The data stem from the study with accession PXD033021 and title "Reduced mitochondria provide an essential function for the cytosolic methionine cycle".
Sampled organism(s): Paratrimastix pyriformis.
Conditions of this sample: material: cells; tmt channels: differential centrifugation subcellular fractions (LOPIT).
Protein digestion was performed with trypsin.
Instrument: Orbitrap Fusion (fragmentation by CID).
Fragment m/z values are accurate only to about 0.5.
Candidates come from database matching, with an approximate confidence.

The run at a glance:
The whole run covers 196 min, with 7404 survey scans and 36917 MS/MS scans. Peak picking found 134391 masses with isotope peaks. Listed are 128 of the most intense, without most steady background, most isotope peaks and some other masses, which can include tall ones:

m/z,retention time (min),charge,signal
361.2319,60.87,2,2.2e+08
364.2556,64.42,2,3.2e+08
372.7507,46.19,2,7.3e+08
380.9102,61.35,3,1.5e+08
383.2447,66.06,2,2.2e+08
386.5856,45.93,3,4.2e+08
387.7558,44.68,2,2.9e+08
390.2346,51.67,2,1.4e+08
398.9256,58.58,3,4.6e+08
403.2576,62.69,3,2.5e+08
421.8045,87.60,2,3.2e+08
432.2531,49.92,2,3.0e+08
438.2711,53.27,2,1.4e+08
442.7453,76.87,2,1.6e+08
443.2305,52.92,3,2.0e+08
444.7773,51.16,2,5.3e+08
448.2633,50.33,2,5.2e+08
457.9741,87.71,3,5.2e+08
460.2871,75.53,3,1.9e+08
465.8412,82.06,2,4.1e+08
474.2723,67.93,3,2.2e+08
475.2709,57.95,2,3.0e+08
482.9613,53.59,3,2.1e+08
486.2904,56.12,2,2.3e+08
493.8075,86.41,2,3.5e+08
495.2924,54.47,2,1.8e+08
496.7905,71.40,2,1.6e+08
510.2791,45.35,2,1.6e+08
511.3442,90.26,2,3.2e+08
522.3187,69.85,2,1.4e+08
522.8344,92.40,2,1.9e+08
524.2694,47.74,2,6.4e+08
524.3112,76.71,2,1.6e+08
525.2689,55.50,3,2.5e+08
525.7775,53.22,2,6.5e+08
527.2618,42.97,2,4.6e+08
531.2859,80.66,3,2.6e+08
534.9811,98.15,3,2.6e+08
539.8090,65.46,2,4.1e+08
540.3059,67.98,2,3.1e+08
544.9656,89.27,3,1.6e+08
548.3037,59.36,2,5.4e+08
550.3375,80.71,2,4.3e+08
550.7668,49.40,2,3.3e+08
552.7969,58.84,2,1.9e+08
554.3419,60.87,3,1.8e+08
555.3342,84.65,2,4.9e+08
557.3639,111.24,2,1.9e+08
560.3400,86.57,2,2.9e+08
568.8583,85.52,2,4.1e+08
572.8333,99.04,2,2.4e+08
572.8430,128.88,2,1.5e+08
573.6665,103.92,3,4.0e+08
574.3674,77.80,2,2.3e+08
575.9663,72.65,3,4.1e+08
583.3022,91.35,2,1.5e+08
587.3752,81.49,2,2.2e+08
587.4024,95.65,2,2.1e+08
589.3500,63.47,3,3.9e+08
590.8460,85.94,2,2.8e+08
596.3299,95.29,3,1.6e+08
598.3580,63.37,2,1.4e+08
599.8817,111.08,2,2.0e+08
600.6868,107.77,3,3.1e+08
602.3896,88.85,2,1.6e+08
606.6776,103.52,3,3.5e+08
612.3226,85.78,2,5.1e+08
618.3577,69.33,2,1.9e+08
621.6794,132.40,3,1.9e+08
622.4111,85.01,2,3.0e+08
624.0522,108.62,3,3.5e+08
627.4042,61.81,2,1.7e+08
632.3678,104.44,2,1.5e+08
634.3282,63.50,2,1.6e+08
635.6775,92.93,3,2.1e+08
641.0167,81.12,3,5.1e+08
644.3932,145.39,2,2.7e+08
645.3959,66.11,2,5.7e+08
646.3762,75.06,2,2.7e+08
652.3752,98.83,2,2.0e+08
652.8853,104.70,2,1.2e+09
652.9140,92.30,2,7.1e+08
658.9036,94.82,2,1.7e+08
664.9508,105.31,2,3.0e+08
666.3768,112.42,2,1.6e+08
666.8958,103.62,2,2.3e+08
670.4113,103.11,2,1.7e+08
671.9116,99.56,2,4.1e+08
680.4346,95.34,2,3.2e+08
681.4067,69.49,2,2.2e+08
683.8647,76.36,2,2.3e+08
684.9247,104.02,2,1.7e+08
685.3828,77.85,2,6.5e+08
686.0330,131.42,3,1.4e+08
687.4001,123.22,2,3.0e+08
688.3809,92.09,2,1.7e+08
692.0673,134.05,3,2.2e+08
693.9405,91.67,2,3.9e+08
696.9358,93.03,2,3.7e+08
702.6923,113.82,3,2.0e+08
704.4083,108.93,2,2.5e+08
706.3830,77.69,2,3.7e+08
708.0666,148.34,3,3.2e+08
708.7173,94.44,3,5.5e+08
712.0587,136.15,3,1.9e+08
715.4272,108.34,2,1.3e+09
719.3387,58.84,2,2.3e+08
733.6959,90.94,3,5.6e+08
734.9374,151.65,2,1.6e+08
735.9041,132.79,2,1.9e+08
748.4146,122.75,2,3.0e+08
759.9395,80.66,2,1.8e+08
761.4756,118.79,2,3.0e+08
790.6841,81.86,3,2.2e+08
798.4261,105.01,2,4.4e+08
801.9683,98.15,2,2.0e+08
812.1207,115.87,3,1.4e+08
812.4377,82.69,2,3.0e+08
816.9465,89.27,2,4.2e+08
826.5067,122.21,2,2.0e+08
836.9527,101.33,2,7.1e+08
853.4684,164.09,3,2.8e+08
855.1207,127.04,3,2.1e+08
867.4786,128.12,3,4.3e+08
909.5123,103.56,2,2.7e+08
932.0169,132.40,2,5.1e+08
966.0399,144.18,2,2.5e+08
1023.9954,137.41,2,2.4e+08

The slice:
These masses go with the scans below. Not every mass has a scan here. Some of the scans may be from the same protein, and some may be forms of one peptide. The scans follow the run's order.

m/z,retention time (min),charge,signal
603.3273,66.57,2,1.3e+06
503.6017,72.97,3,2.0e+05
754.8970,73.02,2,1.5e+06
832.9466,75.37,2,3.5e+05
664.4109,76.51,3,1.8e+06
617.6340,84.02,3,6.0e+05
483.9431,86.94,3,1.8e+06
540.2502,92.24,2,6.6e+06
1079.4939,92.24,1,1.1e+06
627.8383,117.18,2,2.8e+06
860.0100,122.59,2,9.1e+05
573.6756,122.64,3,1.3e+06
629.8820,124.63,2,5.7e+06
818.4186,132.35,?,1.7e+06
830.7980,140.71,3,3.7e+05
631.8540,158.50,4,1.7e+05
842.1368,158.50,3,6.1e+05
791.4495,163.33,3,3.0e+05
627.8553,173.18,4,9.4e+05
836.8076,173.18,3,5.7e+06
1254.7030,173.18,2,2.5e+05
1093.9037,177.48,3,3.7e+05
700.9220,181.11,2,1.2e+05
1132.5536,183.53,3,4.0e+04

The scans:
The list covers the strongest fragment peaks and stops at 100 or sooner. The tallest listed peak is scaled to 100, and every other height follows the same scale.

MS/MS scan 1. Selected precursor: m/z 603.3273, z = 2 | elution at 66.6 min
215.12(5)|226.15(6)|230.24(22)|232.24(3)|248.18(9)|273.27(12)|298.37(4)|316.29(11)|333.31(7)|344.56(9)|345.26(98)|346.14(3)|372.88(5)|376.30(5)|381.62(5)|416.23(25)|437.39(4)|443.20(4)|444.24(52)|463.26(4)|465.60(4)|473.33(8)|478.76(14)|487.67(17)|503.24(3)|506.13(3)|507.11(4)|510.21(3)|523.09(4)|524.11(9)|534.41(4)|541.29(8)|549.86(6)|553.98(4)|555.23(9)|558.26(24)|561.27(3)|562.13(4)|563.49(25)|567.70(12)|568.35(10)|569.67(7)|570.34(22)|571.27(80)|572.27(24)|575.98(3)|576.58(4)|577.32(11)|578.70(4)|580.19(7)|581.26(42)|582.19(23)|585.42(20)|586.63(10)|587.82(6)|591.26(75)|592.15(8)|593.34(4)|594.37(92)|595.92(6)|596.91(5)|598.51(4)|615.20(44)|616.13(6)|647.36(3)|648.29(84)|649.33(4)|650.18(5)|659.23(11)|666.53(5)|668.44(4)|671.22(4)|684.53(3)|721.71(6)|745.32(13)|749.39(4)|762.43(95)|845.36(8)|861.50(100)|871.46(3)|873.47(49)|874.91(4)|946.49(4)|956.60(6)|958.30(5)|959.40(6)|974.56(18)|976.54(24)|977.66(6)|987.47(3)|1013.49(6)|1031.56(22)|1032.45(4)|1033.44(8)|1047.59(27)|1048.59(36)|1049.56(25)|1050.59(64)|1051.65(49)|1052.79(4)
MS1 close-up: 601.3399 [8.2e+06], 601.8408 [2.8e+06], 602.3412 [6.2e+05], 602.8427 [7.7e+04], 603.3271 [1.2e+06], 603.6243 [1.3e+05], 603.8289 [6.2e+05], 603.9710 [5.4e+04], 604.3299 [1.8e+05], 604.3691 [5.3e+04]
Proposed sequence: [TMT6plex]-DVFGPQTGR
Match confidence: 99%
Protein: BRCT domain-containing protein (PAPYR_8013, A0ABQ8UFQ9)
Identified fragments: y2-NH3 215.12, y2 232.24, y3 333.31, b1 345.26, a2 416.23, y4-H2O 443.20, b2 444.24, y5-NH3 541.29, y5 558.26, a3 563.49, b3 591.26, b3 M+1 592.15, prec-H2O²⁺ 594.37, y6 615.20, y6 M+1 616.13, b4 648.29, b4 M+1 649.33, b5 745.32, y7 762.43, y8 861.50, b6 873.47, b7-H2O 956.60, b7 974.56, b8-H2O 1013.49, b8 1031.56, b8 M+1 1032.45

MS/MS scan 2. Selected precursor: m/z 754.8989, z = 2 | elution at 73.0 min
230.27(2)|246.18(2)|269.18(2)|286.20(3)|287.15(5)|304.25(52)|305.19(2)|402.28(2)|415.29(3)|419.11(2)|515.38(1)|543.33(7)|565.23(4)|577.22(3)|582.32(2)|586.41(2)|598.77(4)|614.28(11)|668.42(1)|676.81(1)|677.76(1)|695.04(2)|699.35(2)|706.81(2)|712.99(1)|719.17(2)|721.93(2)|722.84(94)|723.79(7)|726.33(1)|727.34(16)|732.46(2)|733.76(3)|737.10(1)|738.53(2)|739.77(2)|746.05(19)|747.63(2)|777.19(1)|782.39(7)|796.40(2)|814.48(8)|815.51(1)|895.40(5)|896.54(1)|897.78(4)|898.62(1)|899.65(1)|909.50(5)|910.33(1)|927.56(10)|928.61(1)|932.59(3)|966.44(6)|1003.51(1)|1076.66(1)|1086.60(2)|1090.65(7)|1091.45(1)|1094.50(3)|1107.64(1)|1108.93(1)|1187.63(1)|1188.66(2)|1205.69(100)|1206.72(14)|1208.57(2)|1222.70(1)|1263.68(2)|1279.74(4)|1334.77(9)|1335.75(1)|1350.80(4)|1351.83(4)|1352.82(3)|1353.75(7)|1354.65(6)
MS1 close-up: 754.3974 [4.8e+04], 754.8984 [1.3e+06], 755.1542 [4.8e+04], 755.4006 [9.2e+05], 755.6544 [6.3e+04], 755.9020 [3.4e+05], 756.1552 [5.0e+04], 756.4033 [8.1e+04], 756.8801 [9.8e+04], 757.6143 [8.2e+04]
Proposed sequence: [TMT6plex]-GQQAISIYDER
Match confidence: 99%
Protein: BRCT domain-containing protein (PAPYR_8013, A0ABQ8UFQ9)
Identified fragments: y2-H2O 286.20, y2 304.25, b2 415.29, b3 543.33, y4-NH3 565.23, b4 614.28, b5 727.34, prec-H2O²⁺ 746.05, y6 782.39, b6 814.48, b6 M+1 815.51, y7 895.40, y7 M+1 896.54, b7-H2O 909.50, b7-H2O M+1 910.33, b7 927.56, b7 M+1 928.61, y8 966.44, b8 1090.65, b8 M+1 1091.45, y9 1094.50, b9 1205.69, b9 M+1 1206.72, b10 1334.77, b10 M+1 1335.75

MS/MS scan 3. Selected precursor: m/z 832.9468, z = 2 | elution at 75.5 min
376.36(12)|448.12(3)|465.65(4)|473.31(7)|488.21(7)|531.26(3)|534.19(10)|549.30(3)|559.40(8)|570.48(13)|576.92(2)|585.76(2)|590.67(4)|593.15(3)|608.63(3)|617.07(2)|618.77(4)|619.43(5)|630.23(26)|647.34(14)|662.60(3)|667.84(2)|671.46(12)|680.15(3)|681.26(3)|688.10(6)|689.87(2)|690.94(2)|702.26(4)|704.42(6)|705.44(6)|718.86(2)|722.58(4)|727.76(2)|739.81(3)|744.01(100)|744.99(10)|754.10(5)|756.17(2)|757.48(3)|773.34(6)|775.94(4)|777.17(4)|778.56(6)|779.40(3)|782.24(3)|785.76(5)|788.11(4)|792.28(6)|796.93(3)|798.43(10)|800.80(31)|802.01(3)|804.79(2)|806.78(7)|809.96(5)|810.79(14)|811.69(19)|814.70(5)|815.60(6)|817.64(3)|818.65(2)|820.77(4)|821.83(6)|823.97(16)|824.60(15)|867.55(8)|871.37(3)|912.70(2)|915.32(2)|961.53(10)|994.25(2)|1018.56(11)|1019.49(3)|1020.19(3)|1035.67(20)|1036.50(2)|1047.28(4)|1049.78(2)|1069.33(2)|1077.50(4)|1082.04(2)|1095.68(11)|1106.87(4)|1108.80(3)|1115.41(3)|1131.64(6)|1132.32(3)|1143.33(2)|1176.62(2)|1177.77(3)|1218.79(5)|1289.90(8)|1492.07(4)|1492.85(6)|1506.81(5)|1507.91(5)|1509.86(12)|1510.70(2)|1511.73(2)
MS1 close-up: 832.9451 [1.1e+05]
Proposed sequence: [TMT6plex]-GC[Carbamidomethyl]SLGPNC[Carbamidomethyl]TLK[TMT6plex]
Match confidence: 90%
Protein: Translation initiation factor eIF2B subunit gamma (PAPYR_3727, A0ABQ8ULD3)
Identified fragments: y1 376.36, b3 534.19, a4 619.43, b4 647.34, b5 704.42, prec-H2O²⁺ 823.97, y6 961.53, y7 1018.56, y7 M+1 1019.49, y8 1131.64, b9 1176.62

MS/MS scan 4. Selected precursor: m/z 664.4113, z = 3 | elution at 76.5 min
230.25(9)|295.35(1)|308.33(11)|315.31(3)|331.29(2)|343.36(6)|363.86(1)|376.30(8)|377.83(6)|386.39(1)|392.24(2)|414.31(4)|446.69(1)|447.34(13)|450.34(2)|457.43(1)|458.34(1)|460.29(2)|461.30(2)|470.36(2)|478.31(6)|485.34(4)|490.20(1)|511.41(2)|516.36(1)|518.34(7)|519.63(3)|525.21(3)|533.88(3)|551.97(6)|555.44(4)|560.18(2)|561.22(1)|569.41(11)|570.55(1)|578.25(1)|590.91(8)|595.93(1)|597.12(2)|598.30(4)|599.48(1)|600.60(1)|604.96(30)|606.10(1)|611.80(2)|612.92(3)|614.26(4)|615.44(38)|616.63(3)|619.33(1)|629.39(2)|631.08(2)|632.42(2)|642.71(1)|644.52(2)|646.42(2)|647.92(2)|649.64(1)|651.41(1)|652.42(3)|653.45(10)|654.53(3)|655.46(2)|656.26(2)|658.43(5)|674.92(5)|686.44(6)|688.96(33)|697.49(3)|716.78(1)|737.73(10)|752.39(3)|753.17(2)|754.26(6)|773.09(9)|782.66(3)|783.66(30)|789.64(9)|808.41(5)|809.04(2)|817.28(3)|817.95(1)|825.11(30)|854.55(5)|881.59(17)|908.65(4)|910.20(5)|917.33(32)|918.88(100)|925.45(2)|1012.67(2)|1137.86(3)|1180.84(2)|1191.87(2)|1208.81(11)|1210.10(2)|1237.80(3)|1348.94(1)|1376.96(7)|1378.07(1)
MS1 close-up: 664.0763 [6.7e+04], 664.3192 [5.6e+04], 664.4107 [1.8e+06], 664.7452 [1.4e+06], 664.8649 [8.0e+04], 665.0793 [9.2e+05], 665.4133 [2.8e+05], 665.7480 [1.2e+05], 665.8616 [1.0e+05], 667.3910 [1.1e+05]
Proposed sequence: [TMT6plex]-LAAIRPQSAAPAPAAK[TMT6plex]
Match confidence: 99%
Protein: Uncharacterized protein (PAPYR_2433, A0ABQ8USR6)
Identified fragments: y4²⁺ 308.33, a1 315.31, b1 343.36, y1 376.30, b5²⁺ 377.83, b2 414.31, y2 447.34, b3 485.34, y3 518.34, b8²⁺ 533.88, b9²⁺ 569.41, b10²⁺ 604.96, y4 615.44, y4 M+1 616.63, b11-H2O²⁺ 644.52, b11²⁺ 653.45, y5 686.44, b12²⁺ 688.96, y12²⁺ 697.49, b13²⁺ 737.73, b14²⁺ 773.09, y6 783.66, y14²⁺ 789.64, y15²⁺ 825.11, y7 854.55, y9 1012.67, b9 1137.86, b10 1208.81, y11 1237.80

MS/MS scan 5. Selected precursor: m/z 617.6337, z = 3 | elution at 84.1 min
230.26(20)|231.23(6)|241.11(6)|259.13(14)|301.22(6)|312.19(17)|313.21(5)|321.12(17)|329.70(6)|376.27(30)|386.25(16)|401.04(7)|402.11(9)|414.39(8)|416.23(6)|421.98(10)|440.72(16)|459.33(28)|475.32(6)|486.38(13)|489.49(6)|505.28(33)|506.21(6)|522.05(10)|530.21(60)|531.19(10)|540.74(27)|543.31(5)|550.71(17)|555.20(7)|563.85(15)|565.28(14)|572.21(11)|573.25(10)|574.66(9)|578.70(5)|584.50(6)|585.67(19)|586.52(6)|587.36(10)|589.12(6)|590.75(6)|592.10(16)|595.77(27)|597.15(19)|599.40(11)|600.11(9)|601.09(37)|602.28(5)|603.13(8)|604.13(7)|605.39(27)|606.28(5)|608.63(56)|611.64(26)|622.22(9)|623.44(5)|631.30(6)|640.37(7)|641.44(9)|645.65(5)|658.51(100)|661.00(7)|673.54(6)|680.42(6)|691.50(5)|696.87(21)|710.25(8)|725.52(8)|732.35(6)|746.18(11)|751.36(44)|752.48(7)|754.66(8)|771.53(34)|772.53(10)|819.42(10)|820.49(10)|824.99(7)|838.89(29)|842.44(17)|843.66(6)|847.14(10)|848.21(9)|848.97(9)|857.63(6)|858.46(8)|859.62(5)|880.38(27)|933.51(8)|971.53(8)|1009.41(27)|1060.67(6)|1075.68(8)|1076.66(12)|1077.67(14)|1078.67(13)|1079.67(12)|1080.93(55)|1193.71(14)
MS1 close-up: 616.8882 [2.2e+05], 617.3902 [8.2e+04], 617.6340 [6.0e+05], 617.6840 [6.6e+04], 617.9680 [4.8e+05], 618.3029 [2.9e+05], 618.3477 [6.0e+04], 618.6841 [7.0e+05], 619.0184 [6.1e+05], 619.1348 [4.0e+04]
Proposed sequence: [TMT6plex]-GDYGEEEAIQAFHR
Match confidence: 99%
Protein: Ubiquitinconjugating enzyme subfamily protein (PAPYR_9773, A0ABQ8U7I8)
Identified fragments: y3²⁺ 230.26, a1 259.13, y2 312.19, y5²⁺ 329.70, y6²⁺ 386.25, b2 402.11, y7²⁺ 421.98, y3 459.33, y8²⁺ 486.38, b7²⁺ 505.28, y4 530.21, y4 M+1 531.19, b8²⁺ 540.74, y9²⁺ 550.71, b3 565.28, b9²⁺ 597.15, b4 622.22, y5-H2O 640.37, y5 658.51, b11²⁺ 696.87, y12²⁺ 725.52, b5 751.36, b5 M+1 752.48, y6 771.53, y6 M+1 772.53, b13²⁺ 838.89, y7 842.44, b6 880.38, y8 971.53, b7 1009.41, b9 1193.71

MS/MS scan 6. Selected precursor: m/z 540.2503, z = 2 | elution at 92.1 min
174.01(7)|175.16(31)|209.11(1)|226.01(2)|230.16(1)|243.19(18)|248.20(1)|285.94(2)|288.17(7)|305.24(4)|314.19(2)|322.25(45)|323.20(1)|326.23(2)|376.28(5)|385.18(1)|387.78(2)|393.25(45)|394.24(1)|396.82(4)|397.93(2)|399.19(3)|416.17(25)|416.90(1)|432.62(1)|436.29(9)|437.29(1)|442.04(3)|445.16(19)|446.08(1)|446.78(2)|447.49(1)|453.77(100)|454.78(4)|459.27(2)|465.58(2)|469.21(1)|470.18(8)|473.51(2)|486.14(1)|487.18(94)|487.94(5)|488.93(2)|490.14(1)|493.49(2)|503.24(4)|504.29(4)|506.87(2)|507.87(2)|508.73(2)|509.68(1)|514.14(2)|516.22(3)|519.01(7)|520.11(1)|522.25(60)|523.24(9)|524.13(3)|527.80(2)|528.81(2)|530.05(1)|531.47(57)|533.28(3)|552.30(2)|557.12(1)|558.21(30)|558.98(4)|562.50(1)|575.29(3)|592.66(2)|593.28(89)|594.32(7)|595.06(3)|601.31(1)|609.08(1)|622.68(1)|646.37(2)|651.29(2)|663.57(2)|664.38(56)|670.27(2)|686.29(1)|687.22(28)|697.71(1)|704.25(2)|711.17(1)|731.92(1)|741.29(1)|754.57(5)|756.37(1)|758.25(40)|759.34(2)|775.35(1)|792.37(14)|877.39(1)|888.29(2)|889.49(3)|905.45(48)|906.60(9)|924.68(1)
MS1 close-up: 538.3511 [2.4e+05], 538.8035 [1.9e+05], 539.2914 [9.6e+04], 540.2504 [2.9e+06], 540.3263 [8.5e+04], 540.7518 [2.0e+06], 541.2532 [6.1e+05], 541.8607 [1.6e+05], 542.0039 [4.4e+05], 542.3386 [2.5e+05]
Proposed sequence: [Acetyl]-MNQAAEAFR
Match confidence: 99%
Protein: Etoposide-induced protein 2.4-domain-containing protein (PAPYR_3829, A0ABQ8UPA2)
Identified fragments: b1 174.01, y1 175.16, b2 288.17, y2-NH3 305.24, y2 322.25, y3-NH3 376.28, y3 393.25, y3 M+1 394.24, y7²⁺ 396.82, b3-NH3 399.19, b3 416.17, y8²⁺ 453.77, b4-NH3 470.18, b4 487.18, y4-H2O 504.29, y4 522.25, y4 M+1 523.24, prec-H2O²⁺ 531.47, b5 558.21, y5-H2O 575.29, y5 593.28, y5 M+1 594.32, y6-H2O 646.37, y6 664.38, b6-NH3 670.27, b6 687.22, b7 758.25, b7 M+1 759.34, y7 792.37, y8-NH3 889.49, b8 905.45, b8 M+1 906.60

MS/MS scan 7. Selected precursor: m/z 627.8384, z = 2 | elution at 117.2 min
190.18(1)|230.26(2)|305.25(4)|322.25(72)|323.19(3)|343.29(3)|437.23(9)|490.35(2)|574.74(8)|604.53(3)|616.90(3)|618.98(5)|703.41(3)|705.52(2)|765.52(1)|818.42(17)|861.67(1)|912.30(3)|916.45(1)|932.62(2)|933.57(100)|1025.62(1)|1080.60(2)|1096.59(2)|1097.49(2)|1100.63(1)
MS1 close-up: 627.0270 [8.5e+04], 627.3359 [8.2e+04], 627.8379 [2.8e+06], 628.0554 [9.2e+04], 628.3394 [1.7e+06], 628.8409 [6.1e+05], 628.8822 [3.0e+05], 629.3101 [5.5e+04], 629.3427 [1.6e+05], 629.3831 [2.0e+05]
Proposed sequence: [TMT6plex]-LFNVDDFR
Match confidence: 99%
Protein: VWFA domain-containing protein (PAPYR_3525, A0ABQ8USZ3)
Identified fragments: y2-NH3 305.25, y2 322.25, b1 343.29, y3 437.23, b2 490.35, b3 604.53, prec-H2O²⁺ 618.98, b4 703.41, b5 818.42, y7 912.30, b6-NH3 916.45, b6 933.57, b7 1080.60

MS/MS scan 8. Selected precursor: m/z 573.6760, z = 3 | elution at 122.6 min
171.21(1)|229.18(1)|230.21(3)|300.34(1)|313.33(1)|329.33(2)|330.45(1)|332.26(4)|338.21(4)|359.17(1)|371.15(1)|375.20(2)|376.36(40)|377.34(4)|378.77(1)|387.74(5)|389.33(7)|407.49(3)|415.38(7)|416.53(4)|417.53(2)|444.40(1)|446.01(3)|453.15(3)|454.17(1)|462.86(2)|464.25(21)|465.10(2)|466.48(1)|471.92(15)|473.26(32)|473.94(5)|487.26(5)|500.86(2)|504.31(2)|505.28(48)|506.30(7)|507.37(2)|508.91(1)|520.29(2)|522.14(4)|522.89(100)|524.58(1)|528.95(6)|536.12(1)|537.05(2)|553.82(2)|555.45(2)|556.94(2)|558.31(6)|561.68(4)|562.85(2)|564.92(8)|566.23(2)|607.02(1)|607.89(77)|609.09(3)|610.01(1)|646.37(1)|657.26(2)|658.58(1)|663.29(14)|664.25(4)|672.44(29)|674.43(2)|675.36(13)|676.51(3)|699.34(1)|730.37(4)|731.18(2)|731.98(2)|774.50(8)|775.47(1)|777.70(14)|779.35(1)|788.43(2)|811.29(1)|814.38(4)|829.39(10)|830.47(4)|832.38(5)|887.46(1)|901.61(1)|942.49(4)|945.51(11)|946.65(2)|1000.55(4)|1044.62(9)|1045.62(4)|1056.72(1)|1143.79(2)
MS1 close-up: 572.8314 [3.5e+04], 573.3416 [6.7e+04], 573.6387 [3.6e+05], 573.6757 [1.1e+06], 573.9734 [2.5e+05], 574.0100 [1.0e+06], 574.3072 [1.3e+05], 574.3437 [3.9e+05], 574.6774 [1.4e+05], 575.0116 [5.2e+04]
Proposed sequence: [TMT6plex]-AGLMETIVVAEK[TMT6plex]
Match confidence: 99%
Protein: Translation initiation factor eIF2B subunit gamma (PAPYR_3727, A0ABQ8ULD3)
Identified fragments: y4²⁺ 338.21, y1 376.36, y1 M+1 377.34, y5²⁺ 387.74, b7-H2O²⁺ 464.25, b7²⁺ 473.26, y2-H2O 487.26, y2 505.28, y2 M+1 506.30, b8²⁺ 522.89, y3-H2O 558.31, b10²⁺ 607.89, b11-H2O²⁺ 663.29, b11²⁺ or y10-H2O²⁺ 672.44, y4 675.36, y4 M+1 676.51, y5 774.50, y5 M+1 775.47, b6-H2O 814.38, b6 832.38, b7 945.51, b7 M+1 946.65, b8 1044.62, b8 M+1 1045.62

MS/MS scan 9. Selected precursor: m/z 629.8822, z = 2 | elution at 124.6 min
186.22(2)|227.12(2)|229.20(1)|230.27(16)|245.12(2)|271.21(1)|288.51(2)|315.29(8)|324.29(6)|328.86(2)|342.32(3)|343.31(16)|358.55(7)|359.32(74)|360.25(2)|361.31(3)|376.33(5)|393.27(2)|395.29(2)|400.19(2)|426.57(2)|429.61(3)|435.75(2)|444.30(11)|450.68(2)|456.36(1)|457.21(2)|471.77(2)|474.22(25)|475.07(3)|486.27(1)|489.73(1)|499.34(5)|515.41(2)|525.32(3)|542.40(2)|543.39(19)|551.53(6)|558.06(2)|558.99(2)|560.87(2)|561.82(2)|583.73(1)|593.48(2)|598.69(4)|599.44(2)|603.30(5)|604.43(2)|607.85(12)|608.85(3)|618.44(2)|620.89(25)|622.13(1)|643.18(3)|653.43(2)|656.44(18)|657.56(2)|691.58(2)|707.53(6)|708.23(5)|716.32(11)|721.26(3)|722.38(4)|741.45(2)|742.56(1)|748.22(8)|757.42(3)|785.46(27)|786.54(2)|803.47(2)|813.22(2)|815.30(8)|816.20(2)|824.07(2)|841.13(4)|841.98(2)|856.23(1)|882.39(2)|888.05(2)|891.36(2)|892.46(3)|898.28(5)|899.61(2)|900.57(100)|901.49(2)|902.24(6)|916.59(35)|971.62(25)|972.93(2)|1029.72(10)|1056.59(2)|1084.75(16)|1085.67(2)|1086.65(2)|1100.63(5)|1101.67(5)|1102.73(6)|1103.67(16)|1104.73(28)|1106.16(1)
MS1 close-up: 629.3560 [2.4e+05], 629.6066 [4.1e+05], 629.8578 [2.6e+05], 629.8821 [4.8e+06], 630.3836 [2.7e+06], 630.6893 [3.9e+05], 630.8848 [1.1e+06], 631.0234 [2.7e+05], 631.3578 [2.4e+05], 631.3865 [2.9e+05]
Proposed sequence: [TMT6plex]-LTVLEDALR
Match confidence: 99%
Protein: U3 small nucleolar RNA-associated protein 6 (PAPYR_1408, A0ABQ8USW3)
Identified fragments: a1 315.29, y3-NH3 342.32, b1 343.31, y3 359.32, y3 M+1 360.25, b2 444.30, y4 474.22, y4 M+1 475.07, b3-H2O 525.32, b3 543.39, y5 603.30, y5 M+1 604.43, prec-H2O²⁺ 620.89, b4 656.44, b4 M+1 657.56, y6 716.32, b5 785.46, b5 M+1 786.54, b6-H2O 882.39, b6 900.57, b6 M+1 901.49, y8 916.59, b7 971.62, b8 1084.75, b8 M+1 1085.67

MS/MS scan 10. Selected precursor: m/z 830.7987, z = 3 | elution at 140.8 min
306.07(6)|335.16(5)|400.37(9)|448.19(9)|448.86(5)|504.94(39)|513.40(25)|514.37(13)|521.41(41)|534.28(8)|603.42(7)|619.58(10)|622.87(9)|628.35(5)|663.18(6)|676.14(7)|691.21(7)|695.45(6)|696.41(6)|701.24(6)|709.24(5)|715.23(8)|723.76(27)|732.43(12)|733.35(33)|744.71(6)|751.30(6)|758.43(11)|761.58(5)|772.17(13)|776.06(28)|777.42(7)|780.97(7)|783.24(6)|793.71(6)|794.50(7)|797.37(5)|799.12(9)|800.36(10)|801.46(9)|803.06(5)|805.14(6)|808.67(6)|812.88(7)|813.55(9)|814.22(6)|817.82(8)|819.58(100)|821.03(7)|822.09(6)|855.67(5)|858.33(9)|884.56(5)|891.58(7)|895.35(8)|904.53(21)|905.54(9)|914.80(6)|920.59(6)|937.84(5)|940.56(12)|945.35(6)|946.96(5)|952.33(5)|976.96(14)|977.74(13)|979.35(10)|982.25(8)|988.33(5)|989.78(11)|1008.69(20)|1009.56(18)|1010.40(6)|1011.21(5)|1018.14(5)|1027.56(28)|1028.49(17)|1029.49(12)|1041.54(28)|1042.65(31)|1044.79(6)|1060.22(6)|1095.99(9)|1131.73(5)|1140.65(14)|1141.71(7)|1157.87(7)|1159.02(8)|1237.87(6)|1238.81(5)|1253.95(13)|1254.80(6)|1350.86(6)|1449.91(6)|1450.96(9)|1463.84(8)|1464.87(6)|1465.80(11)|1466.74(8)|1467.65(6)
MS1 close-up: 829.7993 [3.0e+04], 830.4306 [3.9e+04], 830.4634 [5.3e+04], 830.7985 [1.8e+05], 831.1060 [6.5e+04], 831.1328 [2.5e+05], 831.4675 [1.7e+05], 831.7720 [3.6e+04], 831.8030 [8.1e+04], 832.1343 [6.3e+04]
Proposed sequence: [TMT6plex]-GLLPIC[Carbamidomethyl]GSPILVHQLEMVER
Match confidence: 99%
Protein: Translation initiation factor eIF2B subunit gamma (PAPYR_3727, A0ABQ8ULD3)
Identified fragments: b2 400.37, b3 513.40, y8²⁺ 521.41, y4 534.28, b10²⁺ 619.58, y12²⁺ 732.43, y6-H2O 758.43, y13²⁺ 776.06, b14²⁺ 858.33, y15²⁺ 884.56, y7 904.53, y7 M+1 905.54, b7 940.56, b16²⁺ 979.35, y17²⁺ 989.78, b8 1027.56, b8 M+1 1028.49, y8 1041.54, b17²⁺ 1044.79, y9 1140.65, y9 M+1 1141.71, b10 1237.87, b10 M+1 1238.81, b11 1350.86, b12 1449.91, y12 1463.84, y12 M+1 1464.87

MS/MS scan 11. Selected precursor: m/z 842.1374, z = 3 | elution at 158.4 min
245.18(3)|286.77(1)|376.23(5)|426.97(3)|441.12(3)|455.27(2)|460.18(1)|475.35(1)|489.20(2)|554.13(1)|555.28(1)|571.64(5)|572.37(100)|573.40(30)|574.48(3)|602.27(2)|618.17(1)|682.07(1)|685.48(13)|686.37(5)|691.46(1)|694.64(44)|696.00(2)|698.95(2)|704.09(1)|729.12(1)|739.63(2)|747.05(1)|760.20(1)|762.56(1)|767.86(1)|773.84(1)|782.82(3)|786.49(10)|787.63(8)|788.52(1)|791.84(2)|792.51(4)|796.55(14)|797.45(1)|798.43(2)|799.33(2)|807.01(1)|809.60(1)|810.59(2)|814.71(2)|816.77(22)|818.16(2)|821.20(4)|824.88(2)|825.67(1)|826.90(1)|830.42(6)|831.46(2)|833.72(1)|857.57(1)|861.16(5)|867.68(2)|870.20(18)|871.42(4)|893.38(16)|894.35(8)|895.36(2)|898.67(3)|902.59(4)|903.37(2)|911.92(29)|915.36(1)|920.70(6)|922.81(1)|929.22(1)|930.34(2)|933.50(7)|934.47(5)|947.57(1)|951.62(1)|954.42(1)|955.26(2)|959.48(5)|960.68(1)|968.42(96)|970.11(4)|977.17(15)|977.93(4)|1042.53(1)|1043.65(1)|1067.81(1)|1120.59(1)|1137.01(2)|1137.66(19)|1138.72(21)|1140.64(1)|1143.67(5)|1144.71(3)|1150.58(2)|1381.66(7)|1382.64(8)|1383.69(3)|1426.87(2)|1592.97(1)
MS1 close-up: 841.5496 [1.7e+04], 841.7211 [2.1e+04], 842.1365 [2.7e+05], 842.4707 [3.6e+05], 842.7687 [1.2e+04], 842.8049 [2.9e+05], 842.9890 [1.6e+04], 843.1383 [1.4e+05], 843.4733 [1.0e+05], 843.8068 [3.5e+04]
Proposed sequence: [TMT6plex]-ETFGQTPFPM[Oxidation]PLFTLPVK[TMT6plex]
Match confidence: 99%
Protein: Etoposide-induced protein 2.4-domain-containing protein (PAPYR_3829, A0ABQ8UPA2)
Identified fragments: y1 376.23, y3 572.37, y3 M+1 573.40, y4 685.48, y4 M+1 686.37, y10²⁺ 694.64, y5 786.49, b5 792.51, b12²⁺ 796.55, y12²⁺ 816.77, b13²⁺ 870.20, b6 893.38, b6 M+1 894.35, b14-H2O²⁺ or b14-NH3²⁺ 911.92, y6 933.50, y6 M+1 934.47, y15²⁺ 959.48, b15-H2O²⁺ 968.42, b15²⁺ 977.17, b8 1137.66, y8 1143.67, y8 M+1 1144.71, b10 1381.66

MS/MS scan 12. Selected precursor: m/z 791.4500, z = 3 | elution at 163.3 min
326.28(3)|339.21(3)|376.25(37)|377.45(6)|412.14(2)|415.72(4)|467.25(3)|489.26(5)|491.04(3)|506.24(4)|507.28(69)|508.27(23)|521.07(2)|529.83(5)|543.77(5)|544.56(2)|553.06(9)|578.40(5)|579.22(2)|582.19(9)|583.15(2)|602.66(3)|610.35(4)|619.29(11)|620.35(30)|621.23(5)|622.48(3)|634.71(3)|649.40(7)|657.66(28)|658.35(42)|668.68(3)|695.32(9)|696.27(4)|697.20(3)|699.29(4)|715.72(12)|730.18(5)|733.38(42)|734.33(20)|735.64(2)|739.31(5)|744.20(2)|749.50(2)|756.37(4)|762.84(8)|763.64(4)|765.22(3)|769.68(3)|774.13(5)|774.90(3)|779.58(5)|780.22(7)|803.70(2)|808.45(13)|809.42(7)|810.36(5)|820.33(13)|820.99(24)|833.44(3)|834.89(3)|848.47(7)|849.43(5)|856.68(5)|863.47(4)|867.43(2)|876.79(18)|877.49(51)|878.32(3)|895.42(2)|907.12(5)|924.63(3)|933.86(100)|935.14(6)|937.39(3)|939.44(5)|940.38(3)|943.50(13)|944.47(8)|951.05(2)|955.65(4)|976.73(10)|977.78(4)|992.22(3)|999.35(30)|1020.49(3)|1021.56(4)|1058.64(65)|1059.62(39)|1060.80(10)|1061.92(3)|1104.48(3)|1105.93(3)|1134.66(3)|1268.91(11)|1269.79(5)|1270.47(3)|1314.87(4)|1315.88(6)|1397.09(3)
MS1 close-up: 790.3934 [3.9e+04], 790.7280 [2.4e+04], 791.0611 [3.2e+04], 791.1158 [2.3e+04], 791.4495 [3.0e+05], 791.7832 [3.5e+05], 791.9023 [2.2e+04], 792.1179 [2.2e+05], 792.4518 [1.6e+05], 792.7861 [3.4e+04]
Proposed sequence: [TMT6plex]-EFLNPLDPIQQDLLMK[TMT6plex]
Match confidence: 99%
Protein: Actin-related protein 2/3 complex subunit 5 (PAPYR_9074, A0ABQ8UDB2)
Identified fragments: y1 376.25, b2 506.24, y2 507.28, y2 M+1 508.27, y7²⁺ 553.06, b3 619.29, y3 620.35, y3 M+1 621.23, y9²⁺ 658.35, y10²⁺ 715.72, b4 or y4 733.38, b12²⁺ or y12²⁺ 820.33, y5 848.47, y5 M+1 849.43, y14²⁺ or b14²⁺ 933.86, b6 943.50, b6 M+1 944.47, y6 976.73, y6 M+1 977.78, b15²⁺ 999.35, b7 1058.64, b7 M+1 1059.62

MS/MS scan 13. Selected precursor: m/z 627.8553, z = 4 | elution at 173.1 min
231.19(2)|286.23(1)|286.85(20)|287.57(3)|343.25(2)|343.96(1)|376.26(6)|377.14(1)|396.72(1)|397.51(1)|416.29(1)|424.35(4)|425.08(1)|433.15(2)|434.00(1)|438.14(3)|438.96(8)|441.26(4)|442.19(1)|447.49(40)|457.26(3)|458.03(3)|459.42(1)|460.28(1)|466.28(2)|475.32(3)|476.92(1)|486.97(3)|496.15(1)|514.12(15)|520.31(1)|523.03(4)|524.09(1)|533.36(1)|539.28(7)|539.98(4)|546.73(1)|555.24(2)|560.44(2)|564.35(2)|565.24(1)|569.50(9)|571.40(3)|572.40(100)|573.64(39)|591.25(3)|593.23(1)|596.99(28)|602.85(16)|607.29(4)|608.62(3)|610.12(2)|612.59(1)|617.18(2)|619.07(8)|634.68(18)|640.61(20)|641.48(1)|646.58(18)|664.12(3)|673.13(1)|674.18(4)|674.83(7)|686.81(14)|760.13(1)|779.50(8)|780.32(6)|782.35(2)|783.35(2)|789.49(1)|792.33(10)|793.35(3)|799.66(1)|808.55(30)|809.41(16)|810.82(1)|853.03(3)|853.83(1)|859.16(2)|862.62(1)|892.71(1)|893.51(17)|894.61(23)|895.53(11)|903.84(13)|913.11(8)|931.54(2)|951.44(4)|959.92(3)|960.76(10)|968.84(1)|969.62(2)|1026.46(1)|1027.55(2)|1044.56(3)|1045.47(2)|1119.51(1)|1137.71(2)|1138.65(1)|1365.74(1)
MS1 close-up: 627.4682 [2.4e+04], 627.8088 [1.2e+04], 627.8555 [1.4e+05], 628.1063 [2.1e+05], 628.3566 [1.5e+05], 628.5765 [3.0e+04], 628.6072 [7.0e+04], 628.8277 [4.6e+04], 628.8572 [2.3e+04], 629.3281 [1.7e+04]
Against scan 11, this peptide measures about 16.00 Da lighter. Recurring here: scan 11's b5, b6, y1 and y3. Shifted by that mass, divided by the ion's charge: that scan's y10²⁺ to 686.81, y12²⁺ to 808.55.
Proposed sequence: [TMT6plex]-ETFGQTPFPMPLFTLPVK[TMT6plex]
Match confidence: 99%
Protein: Etoposide-induced protein 2.4-domain-containing protein (PAPYR_3829, A0ABQ8UPA2)
Identified fragments: y3²⁺ 286.85, y1 376.26, y1 M+1 377.14, b6²⁺ 447.49, y2-H2O 457.26, y2 475.32, b8²⁺ 569.50, y3 572.40, b3 607.29, y10²⁺ 686.81, b12-H2O²⁺ 779.50, b5 792.33, b5 M+1 793.35, y12²⁺ 808.55, b13-H2O²⁺ 853.03, y13²⁺ 859.16, b6 893.51

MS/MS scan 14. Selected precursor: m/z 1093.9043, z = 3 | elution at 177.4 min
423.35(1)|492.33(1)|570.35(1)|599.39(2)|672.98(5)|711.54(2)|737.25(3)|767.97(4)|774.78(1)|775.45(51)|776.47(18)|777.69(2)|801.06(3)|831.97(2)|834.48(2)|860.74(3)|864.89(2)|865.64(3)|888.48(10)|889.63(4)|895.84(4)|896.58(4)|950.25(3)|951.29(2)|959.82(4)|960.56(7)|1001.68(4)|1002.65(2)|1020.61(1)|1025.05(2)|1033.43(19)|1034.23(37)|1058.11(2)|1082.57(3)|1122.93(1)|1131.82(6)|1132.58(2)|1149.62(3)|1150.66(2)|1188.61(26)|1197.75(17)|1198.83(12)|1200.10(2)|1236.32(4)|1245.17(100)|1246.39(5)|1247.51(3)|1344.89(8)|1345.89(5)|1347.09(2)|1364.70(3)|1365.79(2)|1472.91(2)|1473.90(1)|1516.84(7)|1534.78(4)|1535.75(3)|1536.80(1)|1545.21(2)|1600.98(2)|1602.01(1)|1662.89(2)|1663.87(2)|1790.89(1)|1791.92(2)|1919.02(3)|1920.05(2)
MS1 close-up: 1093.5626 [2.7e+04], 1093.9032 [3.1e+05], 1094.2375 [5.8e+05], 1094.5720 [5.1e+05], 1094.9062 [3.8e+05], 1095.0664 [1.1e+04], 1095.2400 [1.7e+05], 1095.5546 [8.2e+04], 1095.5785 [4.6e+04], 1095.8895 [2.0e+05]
Proposed sequence: unassigned

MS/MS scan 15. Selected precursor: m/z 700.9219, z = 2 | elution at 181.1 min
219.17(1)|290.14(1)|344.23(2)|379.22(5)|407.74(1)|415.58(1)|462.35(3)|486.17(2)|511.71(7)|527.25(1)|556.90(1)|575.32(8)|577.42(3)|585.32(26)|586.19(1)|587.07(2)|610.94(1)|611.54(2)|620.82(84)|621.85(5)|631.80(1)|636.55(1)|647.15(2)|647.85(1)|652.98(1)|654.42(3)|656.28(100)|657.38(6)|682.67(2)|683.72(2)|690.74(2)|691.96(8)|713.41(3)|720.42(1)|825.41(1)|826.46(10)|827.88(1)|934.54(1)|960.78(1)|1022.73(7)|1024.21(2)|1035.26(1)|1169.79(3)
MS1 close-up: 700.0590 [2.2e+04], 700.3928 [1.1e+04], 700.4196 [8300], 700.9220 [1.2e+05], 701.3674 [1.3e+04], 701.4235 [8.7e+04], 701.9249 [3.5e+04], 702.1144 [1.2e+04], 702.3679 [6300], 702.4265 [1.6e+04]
Proposed sequence: [TMT6plex]-ALLADLPVFAAA
Match confidence: 90%
Protein: Uncharacterized protein (PAPYR_2433, A0ABQ8USR6)
Identified fragments: y4 379.22, y6 575.32, prec-H2O²⁺ 691.96, b5 713.41, b6 826.46, b8 1022.73, b9 1169.79

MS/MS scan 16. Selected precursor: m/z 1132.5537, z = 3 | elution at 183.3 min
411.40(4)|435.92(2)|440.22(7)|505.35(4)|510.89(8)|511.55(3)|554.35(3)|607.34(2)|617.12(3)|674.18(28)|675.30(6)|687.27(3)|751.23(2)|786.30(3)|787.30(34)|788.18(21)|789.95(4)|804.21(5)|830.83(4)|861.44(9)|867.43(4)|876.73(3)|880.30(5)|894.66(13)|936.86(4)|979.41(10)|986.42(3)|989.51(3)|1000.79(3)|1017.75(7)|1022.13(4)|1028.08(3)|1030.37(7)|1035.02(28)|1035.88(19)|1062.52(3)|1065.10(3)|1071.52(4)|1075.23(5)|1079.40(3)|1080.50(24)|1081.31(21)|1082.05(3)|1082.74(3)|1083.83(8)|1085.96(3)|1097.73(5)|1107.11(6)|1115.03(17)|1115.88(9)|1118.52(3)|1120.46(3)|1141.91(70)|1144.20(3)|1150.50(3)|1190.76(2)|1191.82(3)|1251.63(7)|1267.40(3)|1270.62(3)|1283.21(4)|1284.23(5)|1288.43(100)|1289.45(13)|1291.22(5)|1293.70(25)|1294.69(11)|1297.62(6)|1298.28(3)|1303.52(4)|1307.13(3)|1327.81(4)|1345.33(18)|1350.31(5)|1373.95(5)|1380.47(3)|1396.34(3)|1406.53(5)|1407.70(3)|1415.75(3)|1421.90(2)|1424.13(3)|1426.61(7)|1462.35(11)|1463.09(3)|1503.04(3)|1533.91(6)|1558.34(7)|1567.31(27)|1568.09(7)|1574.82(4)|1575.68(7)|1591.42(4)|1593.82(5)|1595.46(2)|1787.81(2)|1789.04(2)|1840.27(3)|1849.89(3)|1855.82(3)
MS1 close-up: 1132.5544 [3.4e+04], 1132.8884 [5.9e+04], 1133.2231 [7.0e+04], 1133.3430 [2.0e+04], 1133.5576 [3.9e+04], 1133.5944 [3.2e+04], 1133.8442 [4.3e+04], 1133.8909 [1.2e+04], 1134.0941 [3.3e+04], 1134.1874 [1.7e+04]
Proposed sequence: unassigned

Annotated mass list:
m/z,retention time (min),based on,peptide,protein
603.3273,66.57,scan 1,[TMT6plex]-DVFGPQTGR,BRCT domain-containing protein (A0ABQ8UFQ9)
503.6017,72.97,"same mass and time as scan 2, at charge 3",[TMT6plex]-GQQAISIYDER,BRCT domain-containing protein (A0ABQ8UFQ9)
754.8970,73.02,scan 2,[TMT6plex]-GQQAISIYDER,BRCT domain-containing protein (A0ABQ8UFQ9)
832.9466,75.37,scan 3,[TMT6plex]-GC[Carbamidomethyl]SLGPNC[Carbamidomethyl]TLK[TMT6plex],Translation initiation factor eIF2B subunit gamma (A0ABQ8ULD3)
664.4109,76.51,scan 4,[TMT6plex]-LAAIRPQSAAPAPAAK[TMT6plex],Uncharacterized protein (A0ABQ8USR6)
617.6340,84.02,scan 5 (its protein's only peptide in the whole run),[TMT6plex]-GDYGEEEAIQAFHR,Ubiquitinconjugating enzyme subfamily protein (A0ABQ8U7I8) (rests on one peptide)
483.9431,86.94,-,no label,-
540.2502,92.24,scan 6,[Acetyl]-MNQAAEAFR,Etoposide-induced protein 2.4-domain-containing protein (A0ABQ8UPA2)
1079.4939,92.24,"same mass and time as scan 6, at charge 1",[Acetyl]-MNQAAEAFR,Etoposide-induced protein 2.4-domain-containing protein (A0ABQ8UPA2)
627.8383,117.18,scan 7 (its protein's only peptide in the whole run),[TMT6plex]-LFNVDDFR,VWFA domain-containing protein (A0ABQ8USZ3) (rests on one peptide)
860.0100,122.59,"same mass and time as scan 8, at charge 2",[TMT6plex]-AGLMETIVVAEK[TMT6plex],Translation initiation factor eIF2B subunit gamma (A0ABQ8ULD3)
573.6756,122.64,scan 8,[TMT6plex]-AGLMETIVVAEK[TMT6plex],Translation initiation factor eIF2B subunit gamma (A0ABQ8ULD3)
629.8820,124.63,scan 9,[TMT6plex]-LTVLEDALR,U3 small nucleolar RNA-associated protein 6 (A0ABQ8USW3)
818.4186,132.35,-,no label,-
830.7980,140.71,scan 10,[TMT6plex]-GLLPIC[Carbamidomethyl]GSPILVHQLEMVER,Translation initiation factor eIF2B subunit gamma (A0ABQ8ULD3)
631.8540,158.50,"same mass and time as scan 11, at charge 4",[TMT6plex]-ETFGQTPFPM[Oxidation]PLFTLPVK[TMT6plex],Etoposide-induced protein 2.4-domain-containing protein (A0ABQ8UPA2)
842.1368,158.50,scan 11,[TMT6plex]-ETFGQTPFPM[Oxidation]PLFTLPVK[TMT6plex],Etoposide-induced protein 2.4-domain-containing protein (A0ABQ8UPA2)
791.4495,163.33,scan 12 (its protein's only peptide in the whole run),[TMT6plex]-EFLNPLDPIQQDLLMK[TMT6plex],Actin-related protein 2/3 complex subunit 5 (A0ABQ8UDB2) (rests on one peptide)
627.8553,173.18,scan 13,[TMT6plex]-ETFGQTPFPMPLFTLPVK[TMT6plex],Etoposide-induced protein 2.4-domain-containing protein (A0ABQ8UPA2)
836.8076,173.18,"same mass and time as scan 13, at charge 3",[TMT6plex]-ETFGQTPFPMPLFTLPVK[TMT6plex],Etoposide-induced protein 2.4-domain-containing protein (A0ABQ8UPA2)
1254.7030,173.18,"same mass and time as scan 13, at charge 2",[TMT6plex]-ETFGQTPFPMPLFTLPVK[TMT6plex],Etoposide-induced protein 2.4-domain-containing protein (A0ABQ8UPA2)
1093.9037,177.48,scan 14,no label,-
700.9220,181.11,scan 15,[TMT6plex]-ALLADLPVFAAA,Uncharacterized protein (A0ABQ8USR6)
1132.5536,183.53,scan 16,no label,-

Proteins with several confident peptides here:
- Scans 1 and 2: 2 peptides of BRCT domain-containing protein (PAPYR_8013, A0ABQ8UFQ9). These scans cover residues 509-517 and 612-622 of its 731 residues.
- Scans 3, 8 and 10: 3 peptides of Translation initiation factor eIF2B subunit gamma (PAPYR_3727, A0ABQ8ULD3). These scans cover residues 41-72 and 585-595 of its 669 residues.
- Scans 4 and 15: 2 peptides of Uncharacterized protein (PAPYR_2433, A0ABQ8USR6). These scans cover residues 7-18 and 32-47 of its 90 residues.
- Scans 6, 11 and 13: 2 peptides of Etoposide-induced protein 2.4-domain-containing protein (PAPYR_3829, A0ABQ8UPA2). These scans cover residues 1-9 and 272-289 of its 308 residues.